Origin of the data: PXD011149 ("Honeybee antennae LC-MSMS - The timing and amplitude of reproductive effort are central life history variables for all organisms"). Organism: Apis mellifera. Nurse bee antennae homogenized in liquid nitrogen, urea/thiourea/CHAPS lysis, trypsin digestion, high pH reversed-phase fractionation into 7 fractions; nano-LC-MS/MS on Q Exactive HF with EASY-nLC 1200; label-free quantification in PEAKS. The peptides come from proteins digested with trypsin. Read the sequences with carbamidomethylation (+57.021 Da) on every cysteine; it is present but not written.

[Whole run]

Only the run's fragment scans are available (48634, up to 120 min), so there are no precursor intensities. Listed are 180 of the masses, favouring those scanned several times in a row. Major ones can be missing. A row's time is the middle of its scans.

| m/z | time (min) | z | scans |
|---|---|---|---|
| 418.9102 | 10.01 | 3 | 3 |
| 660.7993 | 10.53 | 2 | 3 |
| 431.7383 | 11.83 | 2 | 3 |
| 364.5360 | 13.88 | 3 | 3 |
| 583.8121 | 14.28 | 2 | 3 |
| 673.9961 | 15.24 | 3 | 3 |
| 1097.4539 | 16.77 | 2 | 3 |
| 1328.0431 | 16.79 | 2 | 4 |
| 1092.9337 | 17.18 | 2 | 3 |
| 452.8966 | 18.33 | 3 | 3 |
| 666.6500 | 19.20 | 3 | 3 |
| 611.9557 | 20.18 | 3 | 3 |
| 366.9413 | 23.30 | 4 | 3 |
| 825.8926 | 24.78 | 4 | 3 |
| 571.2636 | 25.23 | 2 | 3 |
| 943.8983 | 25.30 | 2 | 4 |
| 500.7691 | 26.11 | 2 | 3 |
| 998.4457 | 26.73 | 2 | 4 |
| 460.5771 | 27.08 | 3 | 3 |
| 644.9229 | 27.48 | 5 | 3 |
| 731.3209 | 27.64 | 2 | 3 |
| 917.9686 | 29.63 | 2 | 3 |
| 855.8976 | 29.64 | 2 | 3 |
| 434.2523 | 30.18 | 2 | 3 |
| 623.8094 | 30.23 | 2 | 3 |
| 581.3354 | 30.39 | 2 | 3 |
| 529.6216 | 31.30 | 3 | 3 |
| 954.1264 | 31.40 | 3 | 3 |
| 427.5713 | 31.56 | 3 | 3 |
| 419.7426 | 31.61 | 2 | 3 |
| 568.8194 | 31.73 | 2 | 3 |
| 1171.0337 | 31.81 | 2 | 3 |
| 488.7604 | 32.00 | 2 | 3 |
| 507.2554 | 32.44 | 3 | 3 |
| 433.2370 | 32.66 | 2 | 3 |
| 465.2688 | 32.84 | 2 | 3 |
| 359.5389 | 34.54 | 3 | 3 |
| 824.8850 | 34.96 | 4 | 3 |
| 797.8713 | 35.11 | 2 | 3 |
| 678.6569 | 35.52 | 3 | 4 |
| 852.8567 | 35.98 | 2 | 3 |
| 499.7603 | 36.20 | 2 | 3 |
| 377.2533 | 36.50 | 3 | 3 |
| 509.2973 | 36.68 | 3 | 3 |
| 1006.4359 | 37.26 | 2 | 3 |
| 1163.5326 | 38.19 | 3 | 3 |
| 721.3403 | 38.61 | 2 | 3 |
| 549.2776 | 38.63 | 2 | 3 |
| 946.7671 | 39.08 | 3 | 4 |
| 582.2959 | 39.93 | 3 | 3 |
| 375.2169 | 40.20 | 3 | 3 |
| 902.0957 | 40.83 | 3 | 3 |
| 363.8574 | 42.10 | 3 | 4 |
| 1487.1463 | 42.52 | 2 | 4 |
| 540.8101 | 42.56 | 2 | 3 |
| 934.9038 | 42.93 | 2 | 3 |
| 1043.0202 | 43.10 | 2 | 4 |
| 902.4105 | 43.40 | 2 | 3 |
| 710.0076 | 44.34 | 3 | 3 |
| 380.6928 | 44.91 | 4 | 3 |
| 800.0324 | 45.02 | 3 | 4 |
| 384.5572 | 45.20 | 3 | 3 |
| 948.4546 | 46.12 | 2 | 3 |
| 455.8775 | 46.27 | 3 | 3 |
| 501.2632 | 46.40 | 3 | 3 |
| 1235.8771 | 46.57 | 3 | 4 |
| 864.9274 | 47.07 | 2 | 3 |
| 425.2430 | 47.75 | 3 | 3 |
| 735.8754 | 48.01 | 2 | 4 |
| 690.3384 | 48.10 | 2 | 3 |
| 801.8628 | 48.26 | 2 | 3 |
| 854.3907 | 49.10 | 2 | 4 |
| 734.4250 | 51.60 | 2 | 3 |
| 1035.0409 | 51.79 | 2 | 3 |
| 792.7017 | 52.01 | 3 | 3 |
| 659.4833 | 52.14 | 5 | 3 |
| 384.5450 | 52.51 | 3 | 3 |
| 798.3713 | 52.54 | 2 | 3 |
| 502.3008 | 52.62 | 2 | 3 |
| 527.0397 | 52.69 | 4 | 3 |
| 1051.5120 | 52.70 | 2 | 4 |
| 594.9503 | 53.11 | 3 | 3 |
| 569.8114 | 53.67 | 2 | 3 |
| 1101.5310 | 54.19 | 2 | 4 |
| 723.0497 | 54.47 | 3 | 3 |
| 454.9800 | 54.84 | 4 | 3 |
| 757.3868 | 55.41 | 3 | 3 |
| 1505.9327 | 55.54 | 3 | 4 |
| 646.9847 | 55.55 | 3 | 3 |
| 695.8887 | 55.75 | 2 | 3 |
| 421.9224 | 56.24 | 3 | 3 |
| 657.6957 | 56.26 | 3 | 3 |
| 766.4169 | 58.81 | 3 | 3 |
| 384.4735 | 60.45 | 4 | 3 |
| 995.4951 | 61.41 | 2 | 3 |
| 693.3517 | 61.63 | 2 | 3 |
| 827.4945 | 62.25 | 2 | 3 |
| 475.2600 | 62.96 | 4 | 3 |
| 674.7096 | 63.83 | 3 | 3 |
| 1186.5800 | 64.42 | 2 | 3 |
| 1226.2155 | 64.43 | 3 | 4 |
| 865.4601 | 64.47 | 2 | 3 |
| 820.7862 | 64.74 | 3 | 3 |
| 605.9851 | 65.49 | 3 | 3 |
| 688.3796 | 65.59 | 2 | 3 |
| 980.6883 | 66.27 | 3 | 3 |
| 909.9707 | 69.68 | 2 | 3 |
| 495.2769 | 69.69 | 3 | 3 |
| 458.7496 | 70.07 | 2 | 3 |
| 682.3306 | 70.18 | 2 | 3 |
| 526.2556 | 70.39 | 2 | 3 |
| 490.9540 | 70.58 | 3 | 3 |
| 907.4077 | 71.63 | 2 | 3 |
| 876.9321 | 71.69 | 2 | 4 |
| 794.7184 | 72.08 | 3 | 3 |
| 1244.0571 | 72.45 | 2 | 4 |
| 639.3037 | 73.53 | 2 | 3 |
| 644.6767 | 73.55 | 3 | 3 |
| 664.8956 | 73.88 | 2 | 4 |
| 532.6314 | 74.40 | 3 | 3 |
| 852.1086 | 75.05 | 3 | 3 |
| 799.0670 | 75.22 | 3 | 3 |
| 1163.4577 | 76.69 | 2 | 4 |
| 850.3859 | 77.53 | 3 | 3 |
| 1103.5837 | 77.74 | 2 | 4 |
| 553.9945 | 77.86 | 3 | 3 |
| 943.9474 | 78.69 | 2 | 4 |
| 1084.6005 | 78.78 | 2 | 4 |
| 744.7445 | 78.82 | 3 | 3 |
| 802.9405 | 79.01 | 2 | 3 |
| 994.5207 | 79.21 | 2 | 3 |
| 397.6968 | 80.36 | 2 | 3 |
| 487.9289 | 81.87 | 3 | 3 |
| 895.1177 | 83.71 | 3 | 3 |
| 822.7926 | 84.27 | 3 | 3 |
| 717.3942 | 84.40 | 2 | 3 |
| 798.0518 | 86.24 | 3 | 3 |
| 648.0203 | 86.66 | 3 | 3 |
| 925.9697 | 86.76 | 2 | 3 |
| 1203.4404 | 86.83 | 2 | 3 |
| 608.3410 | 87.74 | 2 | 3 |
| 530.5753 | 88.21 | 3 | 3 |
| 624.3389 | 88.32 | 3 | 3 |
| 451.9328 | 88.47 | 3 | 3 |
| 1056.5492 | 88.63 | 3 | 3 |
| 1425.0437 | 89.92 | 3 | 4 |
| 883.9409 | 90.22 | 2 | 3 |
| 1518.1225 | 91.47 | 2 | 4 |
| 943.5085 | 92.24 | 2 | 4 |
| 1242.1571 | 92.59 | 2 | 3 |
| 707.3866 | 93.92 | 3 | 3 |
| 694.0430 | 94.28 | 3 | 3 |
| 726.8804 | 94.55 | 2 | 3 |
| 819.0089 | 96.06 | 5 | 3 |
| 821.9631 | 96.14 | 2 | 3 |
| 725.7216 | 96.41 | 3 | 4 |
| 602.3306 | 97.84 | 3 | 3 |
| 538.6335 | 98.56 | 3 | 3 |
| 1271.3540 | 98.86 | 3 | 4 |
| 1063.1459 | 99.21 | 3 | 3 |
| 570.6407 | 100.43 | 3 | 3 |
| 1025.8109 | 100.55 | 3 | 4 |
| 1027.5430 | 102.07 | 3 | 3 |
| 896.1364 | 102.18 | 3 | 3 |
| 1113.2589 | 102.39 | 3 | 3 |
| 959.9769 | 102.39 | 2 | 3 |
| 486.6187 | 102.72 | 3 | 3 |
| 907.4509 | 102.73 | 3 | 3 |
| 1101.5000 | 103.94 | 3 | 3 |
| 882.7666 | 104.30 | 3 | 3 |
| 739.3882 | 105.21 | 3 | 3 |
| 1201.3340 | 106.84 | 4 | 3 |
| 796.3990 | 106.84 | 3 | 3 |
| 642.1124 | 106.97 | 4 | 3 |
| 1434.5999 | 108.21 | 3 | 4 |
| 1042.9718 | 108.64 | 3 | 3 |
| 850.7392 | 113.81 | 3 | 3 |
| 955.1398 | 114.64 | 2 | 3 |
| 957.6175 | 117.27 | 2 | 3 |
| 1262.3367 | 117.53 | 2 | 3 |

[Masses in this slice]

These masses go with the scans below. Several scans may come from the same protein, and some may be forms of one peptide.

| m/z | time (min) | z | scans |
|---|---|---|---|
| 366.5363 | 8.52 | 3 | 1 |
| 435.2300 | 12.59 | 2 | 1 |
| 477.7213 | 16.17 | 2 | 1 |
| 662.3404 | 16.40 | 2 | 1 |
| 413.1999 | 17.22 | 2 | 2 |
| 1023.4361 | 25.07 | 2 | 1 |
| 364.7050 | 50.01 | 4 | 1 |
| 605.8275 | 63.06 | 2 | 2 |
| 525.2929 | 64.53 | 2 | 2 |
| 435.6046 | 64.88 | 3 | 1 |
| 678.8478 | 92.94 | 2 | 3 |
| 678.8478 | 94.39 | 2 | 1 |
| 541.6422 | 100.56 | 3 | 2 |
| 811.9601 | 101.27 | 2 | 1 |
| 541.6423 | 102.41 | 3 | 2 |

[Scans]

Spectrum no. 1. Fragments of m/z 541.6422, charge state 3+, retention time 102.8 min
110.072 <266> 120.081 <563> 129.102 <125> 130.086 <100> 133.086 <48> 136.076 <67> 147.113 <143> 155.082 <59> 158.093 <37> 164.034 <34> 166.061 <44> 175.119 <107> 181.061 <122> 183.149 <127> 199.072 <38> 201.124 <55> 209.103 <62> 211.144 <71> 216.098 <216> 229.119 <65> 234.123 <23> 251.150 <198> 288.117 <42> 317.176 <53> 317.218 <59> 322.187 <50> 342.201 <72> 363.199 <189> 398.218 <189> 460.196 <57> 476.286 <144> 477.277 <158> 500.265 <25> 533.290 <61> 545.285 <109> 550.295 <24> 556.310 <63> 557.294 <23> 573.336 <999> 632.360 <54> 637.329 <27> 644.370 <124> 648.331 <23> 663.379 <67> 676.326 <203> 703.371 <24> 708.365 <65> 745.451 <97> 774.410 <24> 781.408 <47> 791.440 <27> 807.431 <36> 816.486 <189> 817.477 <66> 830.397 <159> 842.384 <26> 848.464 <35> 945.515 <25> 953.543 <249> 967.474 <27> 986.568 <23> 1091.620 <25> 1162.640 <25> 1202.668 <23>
Peptide call: SQLDLIHALVTDAVK, almost certain, 99%
Protein: Succinate-semialdehyde dehydrogenase, mitochondrial (412305, A0A7M7R8U8)
Ion assignments: 147.113 (y1), 317.218 (y3), 533.290 (y5), 632.360 (y6), 745.451 (y7), 816.486 (y8), 953.543 (y9), 477.277 (y9 2+), 216.098 (b2), 557.294 (b5), 807.431 (b7), 129.102 (y1-H2O), 130.086 (y1-NH3), 199.072 (b2-NH3), 288.117 (internal TDA), 322.187 (internal IHA), 342.201 (internal LDL), 110.072 (imm(H))

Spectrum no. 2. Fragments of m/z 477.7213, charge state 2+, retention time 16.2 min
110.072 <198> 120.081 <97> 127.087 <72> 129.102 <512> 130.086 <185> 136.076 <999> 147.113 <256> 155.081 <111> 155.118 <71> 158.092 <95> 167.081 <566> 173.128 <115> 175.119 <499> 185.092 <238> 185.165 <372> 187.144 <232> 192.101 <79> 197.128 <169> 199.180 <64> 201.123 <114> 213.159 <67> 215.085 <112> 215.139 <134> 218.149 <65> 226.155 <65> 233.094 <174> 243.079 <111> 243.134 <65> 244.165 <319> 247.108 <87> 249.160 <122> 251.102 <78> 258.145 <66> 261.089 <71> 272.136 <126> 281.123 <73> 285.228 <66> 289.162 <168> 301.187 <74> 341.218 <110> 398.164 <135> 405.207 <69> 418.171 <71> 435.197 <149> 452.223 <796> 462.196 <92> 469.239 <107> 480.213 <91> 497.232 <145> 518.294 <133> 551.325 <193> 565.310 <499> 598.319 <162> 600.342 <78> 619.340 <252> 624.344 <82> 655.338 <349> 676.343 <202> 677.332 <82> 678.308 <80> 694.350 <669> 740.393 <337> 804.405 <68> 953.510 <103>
Peptide call: EMEIYNR, almost certain, 99%
Protein: Succinate-semialdehyde dehydrogenase, mitochondrial (412305, A0A7M7R8U8)
Ion assignments: 175.119 (y1), 289.162 (y2), 452.223 (y3), 565.310 (y4), 694.350 (y5), 261.089 (b2), 158.092 (y1-NH3), 272.136 (y2-NH3), 435.197 (y3-NH3), 676.343 (y5-H2O), 677.332 (y5-NH3), 243.079 (b2-H2O), 233.094 (a2), 136.076 (imm(Y))

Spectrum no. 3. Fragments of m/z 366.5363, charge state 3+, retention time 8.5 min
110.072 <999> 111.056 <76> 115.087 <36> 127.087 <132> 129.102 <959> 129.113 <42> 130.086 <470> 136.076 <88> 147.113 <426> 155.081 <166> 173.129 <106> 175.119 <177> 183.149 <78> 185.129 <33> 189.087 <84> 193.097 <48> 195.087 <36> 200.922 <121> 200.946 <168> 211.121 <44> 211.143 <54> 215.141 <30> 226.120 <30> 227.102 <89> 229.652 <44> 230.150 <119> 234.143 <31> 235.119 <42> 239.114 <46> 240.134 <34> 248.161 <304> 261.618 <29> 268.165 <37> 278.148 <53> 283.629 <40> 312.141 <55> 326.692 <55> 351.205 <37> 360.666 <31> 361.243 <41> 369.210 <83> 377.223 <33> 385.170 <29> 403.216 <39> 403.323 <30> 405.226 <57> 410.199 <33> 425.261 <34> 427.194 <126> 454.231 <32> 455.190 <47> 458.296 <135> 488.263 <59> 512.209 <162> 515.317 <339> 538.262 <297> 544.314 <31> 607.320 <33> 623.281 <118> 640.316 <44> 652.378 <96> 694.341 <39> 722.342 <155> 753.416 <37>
Peptide call: KDTTHGPLTK, almost certain, 99%
Protein: Succinate-semialdehyde dehydrogenase, mitochondrial (412305, A0A7M7R8U8)
Ion assignments: 147.113 (y1), 248.161 (y2), 361.243 (y3), 458.296 (y4), 229.652 (y4 2+), 515.317 (y5), 652.378 (y6), 326.692 (y6 2+), 753.416 (y7), 377.223 (y7 2+), 640.316 (b6), 129.102 (y1-H2O), 130.086 (y1-NH3), 230.150 (y2-H2O), 226.120 (b2-H2O), 227.102 (b2-NH3), 283.629 (b5-NH3 2+), 623.281 (b6-NH3), 312.141 (b6-NH3 2+), 360.666 (b7-NH3 2+), 127.087 (internal GP-CO), 155.081 (internal GP), 183.149 (internal PL-CO), 195.087 (internal HG), 211.121 (internal TH-CO), 211.143 (internal PL), 215.141 (internal LT), 239.114 (internal TH), 268.165 (internal GPL), 369.210 (internal GPLT), 405.226 (internal HGPL), 455.190 (internal DTTH), 110.072 (imm(H))

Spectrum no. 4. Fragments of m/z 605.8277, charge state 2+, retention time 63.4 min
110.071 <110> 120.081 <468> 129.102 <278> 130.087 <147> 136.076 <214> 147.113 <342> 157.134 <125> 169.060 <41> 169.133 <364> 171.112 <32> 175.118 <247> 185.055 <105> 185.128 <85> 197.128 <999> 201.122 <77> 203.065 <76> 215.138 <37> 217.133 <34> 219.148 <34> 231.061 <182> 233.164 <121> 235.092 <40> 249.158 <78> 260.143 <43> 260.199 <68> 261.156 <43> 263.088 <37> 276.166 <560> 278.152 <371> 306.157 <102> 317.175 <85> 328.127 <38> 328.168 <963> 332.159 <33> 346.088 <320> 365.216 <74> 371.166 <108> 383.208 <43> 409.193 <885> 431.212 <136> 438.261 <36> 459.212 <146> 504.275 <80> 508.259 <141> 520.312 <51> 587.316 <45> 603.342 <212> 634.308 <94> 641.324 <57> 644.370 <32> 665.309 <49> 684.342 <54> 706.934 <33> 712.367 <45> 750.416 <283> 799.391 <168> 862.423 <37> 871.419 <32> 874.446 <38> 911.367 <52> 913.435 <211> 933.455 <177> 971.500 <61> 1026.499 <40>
Peptide call: LAINSAFEAFK, almost certain, 99%
Protein: Succinate-semialdehyde dehydrogenase, mitochondrial (412305, A0A7M7R8U8)
Ion assignments: 147.113 (y1), 365.216 (y3), 641.324 (y5), 712.367 (y6), 799.391 (y7), 913.435 (y8), 1026.499 (y9), 185.128 (b2), 129.102 (y1-H2O), 130.087 (y1-NH3), 157.134 (a2), 120.081 (imm(F))

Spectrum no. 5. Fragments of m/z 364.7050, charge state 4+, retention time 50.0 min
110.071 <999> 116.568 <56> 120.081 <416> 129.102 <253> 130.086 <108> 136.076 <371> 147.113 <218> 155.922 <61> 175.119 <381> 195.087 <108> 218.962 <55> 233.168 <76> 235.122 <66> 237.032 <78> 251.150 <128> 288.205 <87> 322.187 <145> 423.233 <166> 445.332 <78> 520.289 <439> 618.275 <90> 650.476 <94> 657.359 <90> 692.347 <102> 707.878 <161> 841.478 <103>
Peptide call: VGHALHALHPTFR, almost certain, 98%
Protein: Phytanoyl-CoA dioxygenase (410288, A0A7M7TF56)
Ion assignments: 175.119 (y1), 322.187 (y2), 423.233 (y3), 520.289 (y4), 657.359 (y5), 841.478 (y7), 129.102 (a2), 195.087 (internal GH), 235.122 (internal HP), 251.150 (internal LH), 110.071 (imm(H)), 120.081 (imm(F))

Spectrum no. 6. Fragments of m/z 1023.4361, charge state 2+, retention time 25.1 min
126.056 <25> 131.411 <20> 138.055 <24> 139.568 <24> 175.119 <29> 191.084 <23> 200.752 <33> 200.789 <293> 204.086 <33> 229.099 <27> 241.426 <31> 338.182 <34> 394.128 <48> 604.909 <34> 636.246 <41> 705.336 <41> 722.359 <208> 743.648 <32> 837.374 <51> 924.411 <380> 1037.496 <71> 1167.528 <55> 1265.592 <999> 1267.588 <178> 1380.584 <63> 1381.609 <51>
Peptide call: QEEMFNNMEQQYEVAR, about even, 60%
Protein: Arginine/serine-rich coiled-coil protein 2 isoform X1 (LOC100577707, A0A7M7GIK5), if the peptide is right
Ion assignments: 175.119 (y1), 1267.588 (y10), 1381.609 (y11)

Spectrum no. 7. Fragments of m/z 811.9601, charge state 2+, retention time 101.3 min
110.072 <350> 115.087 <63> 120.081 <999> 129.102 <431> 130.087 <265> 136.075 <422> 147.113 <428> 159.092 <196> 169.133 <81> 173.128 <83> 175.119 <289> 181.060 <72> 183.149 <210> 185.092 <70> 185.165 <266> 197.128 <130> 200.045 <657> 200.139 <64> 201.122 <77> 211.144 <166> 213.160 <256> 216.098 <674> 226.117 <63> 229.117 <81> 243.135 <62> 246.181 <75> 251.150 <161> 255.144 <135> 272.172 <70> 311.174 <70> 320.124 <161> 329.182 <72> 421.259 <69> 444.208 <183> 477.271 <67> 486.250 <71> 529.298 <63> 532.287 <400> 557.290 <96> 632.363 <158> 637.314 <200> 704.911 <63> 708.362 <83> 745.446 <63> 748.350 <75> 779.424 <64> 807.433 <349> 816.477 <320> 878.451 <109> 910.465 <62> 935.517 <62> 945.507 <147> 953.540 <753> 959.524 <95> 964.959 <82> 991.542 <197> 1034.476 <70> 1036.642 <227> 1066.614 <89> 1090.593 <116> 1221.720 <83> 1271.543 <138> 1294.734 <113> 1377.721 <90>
Same neutral mass as scan 1, at another charge, but 2 min earlier. Shared peaks include that scan's b5, b7, y1, y6, y7, y8, y9 and y9 2+.
Peptide call: SQLDLIHALVTDAVK, almost certain, 99%
Protein: Succinate-semialdehyde dehydrogenase, mitochondrial (412305, A0A7M7R8U8)
Ion assignments: 147.113 (y1), 246.181 (y2), 632.363 (y6), 745.446 (y7), 816.477 (y8), 953.540 (y9), 477.271 (y9 2+), 1066.614 (y10), 1294.734 (y12), 216.098 (b2), 329.182 (b3), 444.208 (b4), 557.290 (b5), 807.433 (b7), 991.542 (b9), 1377.721 (b13), 129.102 (y1-H2O), 130.087 (y1-NH3), 935.517 (y9-H2O), 311.174 (b3-H2O), 529.298 (a5), 110.072 (imm(H))

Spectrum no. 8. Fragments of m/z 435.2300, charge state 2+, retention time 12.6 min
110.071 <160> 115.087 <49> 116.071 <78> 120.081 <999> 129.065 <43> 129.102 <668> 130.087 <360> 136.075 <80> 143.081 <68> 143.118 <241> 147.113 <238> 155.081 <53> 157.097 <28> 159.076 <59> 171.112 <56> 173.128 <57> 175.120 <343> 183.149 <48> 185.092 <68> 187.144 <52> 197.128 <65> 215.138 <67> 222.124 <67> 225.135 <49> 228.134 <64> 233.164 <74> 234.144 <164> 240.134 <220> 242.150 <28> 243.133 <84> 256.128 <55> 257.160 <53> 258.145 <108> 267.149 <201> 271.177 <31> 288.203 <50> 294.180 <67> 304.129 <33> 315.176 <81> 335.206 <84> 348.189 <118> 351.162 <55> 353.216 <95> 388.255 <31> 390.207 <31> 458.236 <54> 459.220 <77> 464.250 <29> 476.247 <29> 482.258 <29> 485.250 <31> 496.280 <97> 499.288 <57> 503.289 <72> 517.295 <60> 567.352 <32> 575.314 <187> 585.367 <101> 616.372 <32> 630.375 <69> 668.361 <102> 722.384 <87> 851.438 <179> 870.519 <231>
Peptide call: FFVQNSK, almost certain, 99%
Protein: Succinate-semialdehyde dehydrogenase, mitochondrial (412305, A0A7M7R8U8)
Ion assignments: 147.113 (y1), 234.144 (y2), 348.189 (y3), 476.247 (y4), 575.314 (y5), 722.384 (y6), 129.102 (y1-H2O), 130.087 (y1-NH3), 458.236 (y4-H2O), 459.220 (y4-NH3), 267.149 (a2), 120.081 (imm(F))

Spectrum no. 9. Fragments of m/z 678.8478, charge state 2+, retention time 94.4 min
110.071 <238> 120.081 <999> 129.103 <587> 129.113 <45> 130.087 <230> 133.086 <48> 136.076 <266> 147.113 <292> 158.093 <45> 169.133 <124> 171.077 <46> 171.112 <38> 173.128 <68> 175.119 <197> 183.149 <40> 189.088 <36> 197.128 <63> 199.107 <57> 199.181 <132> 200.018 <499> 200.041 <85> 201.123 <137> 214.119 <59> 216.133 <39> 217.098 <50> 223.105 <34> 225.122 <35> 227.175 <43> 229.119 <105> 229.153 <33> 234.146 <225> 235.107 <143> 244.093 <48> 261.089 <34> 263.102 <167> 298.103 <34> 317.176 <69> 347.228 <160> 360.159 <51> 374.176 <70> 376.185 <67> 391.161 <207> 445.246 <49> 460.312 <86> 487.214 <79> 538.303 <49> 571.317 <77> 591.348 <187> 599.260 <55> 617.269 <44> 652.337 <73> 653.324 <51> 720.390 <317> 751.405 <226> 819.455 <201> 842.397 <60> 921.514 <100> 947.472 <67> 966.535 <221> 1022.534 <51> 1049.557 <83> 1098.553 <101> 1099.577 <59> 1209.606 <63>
Peptide call: FDQFVEMLLSK, almost certain, 99%
Protein: Succinate-semialdehyde dehydrogenase, mitochondrial (412305, A0A7M7R8U8)
Ion assignments: 147.113 (y1), 234.146 (y2), 347.228 (y3), 460.312 (y4), 591.348 (y5), 720.390 (y6), 819.455 (y7), 966.535 (y8), 1209.606 (y10), 263.102 (b2), 391.161 (b3), 129.103 (y1-H2O), 130.087 (y1-NH3), 216.133 (y2-H2O), 235.107 (a2), 173.128 (internal LS-CO), 199.181 (internal LL-CO), 201.123 (internal LS), 227.175 (internal LL), 229.119 (internal VE), 244.093 (internal DQ), 261.089 (internal EM), 360.159 (internal VEM), 374.176 (internal EML), 376.185 (internal FVE), 445.246 (internal MLLS), 120.081 (imm(F))

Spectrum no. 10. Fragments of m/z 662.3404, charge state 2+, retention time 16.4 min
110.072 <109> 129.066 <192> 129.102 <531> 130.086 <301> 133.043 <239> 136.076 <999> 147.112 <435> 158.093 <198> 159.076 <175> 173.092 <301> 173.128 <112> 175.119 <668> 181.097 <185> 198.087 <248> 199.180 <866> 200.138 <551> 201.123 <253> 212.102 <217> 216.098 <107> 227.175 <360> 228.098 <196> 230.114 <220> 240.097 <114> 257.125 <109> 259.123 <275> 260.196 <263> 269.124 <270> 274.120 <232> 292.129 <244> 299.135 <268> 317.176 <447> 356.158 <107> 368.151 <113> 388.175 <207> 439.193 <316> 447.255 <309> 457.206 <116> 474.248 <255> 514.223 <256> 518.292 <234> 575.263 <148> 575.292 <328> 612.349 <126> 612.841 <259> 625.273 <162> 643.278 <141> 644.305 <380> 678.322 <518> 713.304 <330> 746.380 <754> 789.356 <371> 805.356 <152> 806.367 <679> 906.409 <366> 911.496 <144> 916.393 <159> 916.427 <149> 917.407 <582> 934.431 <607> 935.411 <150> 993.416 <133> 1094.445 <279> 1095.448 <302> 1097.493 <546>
Peptide call: ILYQQCASNVK, almost certain, 99%
Protein: Succinate-semialdehyde dehydrogenase, mitochondrial (412305, A0A7M7R8U8)
Ion assignments: 147.112 (y1), 447.255 (y4), 678.322 (y6), 806.367 (y7), 934.431 (y8), 1097.493 (y9), 227.175 (b2), 518.292 (b4), 129.102 (y1-H2O), 130.086 (y1-NH3), 916.427 (y8-H2O), 917.407 (y8-NH3), 789.356 (b6-NH3), 199.180 (a2), 133.043 (imm(C(cam))), 136.076 (imm(Y))

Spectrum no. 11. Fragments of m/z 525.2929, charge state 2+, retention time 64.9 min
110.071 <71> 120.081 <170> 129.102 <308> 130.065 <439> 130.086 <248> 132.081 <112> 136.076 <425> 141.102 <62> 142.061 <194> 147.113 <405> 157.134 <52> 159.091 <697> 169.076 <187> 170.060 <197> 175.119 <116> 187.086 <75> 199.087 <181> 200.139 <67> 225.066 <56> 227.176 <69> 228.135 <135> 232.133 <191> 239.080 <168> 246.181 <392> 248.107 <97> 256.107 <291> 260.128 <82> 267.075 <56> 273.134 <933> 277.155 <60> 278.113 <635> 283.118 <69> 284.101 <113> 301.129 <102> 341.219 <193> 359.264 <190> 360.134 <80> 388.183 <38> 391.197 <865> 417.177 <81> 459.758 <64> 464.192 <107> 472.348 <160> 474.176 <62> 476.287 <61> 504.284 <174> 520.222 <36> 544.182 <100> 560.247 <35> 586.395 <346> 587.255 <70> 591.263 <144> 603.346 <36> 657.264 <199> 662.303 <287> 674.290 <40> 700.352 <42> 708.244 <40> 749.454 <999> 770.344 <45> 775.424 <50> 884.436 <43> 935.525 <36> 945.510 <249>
Peptide call: NWYNLIVK, almost certain, 99%
Protein: Succinate-semialdehyde dehydrogenase, mitochondrial (412305, A0A7M7R8U8)
Ion assignments: 147.113 (y1), 246.181 (y2), 359.264 (y3), 472.348 (y4), 586.395 (y5), 749.454 (y6), 935.525 (y7), 301.129 (b2), 464.192 (b3), 129.102 (y1-H2O), 130.086 (y1-NH3), 459.758 (y7-NH3 2+), 283.118 (b2-H2O), 284.101 (b2-NH3), 674.290 (b5-NH3), 273.134 (a2), 200.139 (internal NL-CO), 227.176 (internal LI), 228.135 (internal NL), 278.113 (internal YN), 341.219 (internal NLI), 391.197 (internal YNL), 504.284 (internal YNLI), 136.076 (imm(Y)), 159.091 (imm(W))

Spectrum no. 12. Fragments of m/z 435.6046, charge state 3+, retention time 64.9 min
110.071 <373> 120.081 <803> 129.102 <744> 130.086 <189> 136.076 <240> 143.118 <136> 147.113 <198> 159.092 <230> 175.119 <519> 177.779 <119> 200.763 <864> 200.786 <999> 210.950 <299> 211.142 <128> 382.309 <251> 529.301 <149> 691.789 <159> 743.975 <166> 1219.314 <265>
Peptide call: unidentified

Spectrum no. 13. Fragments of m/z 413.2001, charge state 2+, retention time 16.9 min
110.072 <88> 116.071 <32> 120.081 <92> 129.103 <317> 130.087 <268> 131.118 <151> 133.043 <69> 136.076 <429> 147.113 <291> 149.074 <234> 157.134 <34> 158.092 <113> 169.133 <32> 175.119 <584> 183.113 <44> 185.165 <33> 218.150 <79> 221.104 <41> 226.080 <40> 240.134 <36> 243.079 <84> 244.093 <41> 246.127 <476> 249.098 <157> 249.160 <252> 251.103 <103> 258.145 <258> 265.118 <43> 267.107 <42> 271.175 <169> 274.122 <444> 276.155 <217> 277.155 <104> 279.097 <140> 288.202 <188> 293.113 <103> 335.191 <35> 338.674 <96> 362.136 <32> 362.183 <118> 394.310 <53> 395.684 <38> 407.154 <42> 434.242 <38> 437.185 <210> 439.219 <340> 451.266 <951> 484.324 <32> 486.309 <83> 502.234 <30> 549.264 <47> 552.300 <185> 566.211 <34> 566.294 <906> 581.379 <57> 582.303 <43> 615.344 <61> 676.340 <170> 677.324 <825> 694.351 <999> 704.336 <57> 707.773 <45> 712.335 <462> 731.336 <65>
Peptide call: no reliable match

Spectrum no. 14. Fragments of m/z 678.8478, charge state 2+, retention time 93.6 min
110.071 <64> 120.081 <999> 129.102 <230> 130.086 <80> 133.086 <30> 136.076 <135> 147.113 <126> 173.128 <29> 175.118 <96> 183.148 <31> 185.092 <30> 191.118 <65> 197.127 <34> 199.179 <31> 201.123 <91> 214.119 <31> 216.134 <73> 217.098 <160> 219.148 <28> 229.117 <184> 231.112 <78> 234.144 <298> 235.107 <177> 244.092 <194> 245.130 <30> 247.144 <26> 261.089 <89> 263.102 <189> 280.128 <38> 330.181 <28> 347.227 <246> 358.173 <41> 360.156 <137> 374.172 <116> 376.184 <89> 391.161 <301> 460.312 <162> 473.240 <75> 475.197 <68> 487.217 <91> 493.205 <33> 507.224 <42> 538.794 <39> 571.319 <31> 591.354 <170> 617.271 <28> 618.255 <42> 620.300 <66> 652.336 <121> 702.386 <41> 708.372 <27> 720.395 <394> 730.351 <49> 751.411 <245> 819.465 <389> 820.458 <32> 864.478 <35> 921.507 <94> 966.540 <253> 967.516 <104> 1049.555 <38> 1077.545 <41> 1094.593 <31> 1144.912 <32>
Same precursor as scan 9. Recurring here: scan 9's y1, y2, y3, y4, y5, y6, y7 and y8.
Peptide call: FDQFVEMLLSK, almost certain, 99%
Protein: Succinate-semialdehyde dehydrogenase, mitochondrial (412305, A0A7M7R8U8)
Ion assignments: 147.113 (y1), 234.144 (y2), 347.227 (y3), 460.312 (y4), 591.354 (y5), 720.395 (y6), 819.465 (y7), 966.540 (y8), 1094.593 (y9), 263.102 (b2), 391.161 (b3), 129.102 (y1-H2O), 130.086 (y1-NH3), 216.134 (y2-H2O), 702.386 (y6-H2O), 538.794 (y9-H2O 2+), 235.107 (a2), 173.128 (internal LS-CO), 201.123 (internal LS), 219.148 (internal FV-CO), 229.117 (internal VE), 244.092 (internal DQ), 245.130 (internal ML), 247.144 (internal FV), 261.089 (internal EM), 358.173 (internal FVE-H2O), 360.156 (internal VEM), 374.172 (internal EML), 376.184 (internal FVE), 473.240 (internal VEML), 507.224 (internal FVEM), 120.081 (imm(F))

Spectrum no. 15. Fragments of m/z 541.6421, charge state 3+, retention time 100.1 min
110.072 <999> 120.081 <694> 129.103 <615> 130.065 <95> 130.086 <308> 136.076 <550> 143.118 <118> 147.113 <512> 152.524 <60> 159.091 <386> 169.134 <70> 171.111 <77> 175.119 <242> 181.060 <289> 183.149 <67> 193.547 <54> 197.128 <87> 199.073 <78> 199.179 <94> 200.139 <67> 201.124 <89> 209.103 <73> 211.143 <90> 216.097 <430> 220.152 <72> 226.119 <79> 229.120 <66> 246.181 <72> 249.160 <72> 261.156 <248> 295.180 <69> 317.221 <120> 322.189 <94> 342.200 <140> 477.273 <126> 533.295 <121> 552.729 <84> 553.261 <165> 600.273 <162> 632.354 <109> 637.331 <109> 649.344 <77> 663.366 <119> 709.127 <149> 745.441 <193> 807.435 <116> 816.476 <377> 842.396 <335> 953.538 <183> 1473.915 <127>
The same precursor as scan 1, but 3 min earlier. The peaks in common include that scan's y1, y3, y5, y6, y7, y8, y9 and y9 2+.
Peptide call: SQLDLIHALVTDAVK, almost certain, 99%
Protein: Succinate-semialdehyde dehydrogenase, mitochondrial (412305, A0A7M7R8U8)
Ion assignments: 147.113 (y1), 246.181 (y2), 317.221 (y3), 533.295 (y5), 632.354 (y6), 745.441 (y7), 816.476 (y8), 953.538 (y9), 477.273 (y9 2+), 216.097 (b2), 807.435 (b7), 129.103 (y1-H2O), 130.086 (y1-NH3), 199.073 (b2-NH3), 322.189 (internal IHA), 342.200 (internal LDL), 110.072 (imm(H))

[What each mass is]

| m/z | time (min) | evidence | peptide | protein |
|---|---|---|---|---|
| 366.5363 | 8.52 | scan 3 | KDTTHGPLTK | Succinate-semialdehyde dehydrogenase, mitochondrial (A0A7M7R8U8) |
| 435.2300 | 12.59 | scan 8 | FFVQNSK | Succinate-semialdehyde dehydrogenase, mitochondrial (A0A7M7R8U8) |
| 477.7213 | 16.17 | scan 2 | EMEIYNR | Succinate-semialdehyde dehydrogenase, mitochondrial (A0A7M7R8U8) |
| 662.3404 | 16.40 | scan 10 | ILYQQCASNVK | Succinate-semialdehyde dehydrogenase, mitochondrial (A0A7M7R8U8) |
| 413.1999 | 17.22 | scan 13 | unlabelled | - |
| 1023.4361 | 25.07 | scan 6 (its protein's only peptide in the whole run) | QEEMFNNMEQQYEVAR (uncertain) | Arginine/serine-rich coiled-coil protein 2 isoform X1 (A0A7M7GIK5), if the peptide is right (rests on one peptide) |
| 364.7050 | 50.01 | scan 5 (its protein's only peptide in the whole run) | VGHALHALHPTFR | Phytanoyl-CoA dioxygenase (A0A7M7TF56) (rests on one peptide) |
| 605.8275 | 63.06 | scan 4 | LAINSAFEAFK | Succinate-semialdehyde dehydrogenase, mitochondrial (A0A7M7R8U8) |
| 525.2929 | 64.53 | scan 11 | NWYNLIVK | Succinate-semialdehyde dehydrogenase, mitochondrial (A0A7M7R8U8) |
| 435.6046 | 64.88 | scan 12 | unlabelled | - |
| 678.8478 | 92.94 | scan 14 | FDQFVEMLLSK | Succinate-semialdehyde dehydrogenase, mitochondrial (A0A7M7R8U8) |
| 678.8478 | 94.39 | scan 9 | FDQFVEMLLSK | Succinate-semialdehyde dehydrogenase, mitochondrial (A0A7M7R8U8) |
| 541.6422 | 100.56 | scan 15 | SQLDLIHALVTDAVK | Succinate-semialdehyde dehydrogenase, mitochondrial (A0A7M7R8U8) |
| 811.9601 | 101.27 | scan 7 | SQLDLIHALVTDAVK | Succinate-semialdehyde dehydrogenase, mitochondrial (A0A7M7R8U8) |
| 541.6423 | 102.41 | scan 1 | SQLDLIHALVTDAVK | Succinate-semialdehyde dehydrogenase, mitochondrial (A0A7M7R8U8) |

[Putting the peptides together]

- Scans 1, 2, 3, 4, 7, 8, 9, 10, 11, 14 and 15: 8 peptides of Succinate-semialdehyde dehydrogenase, mitochondrial (412305, A0A7M7R8U8). These scans cover residues 65-75, 91-98, 256-266, 311-328, 341-350, 352-366 and 397-403 of its 503 residues.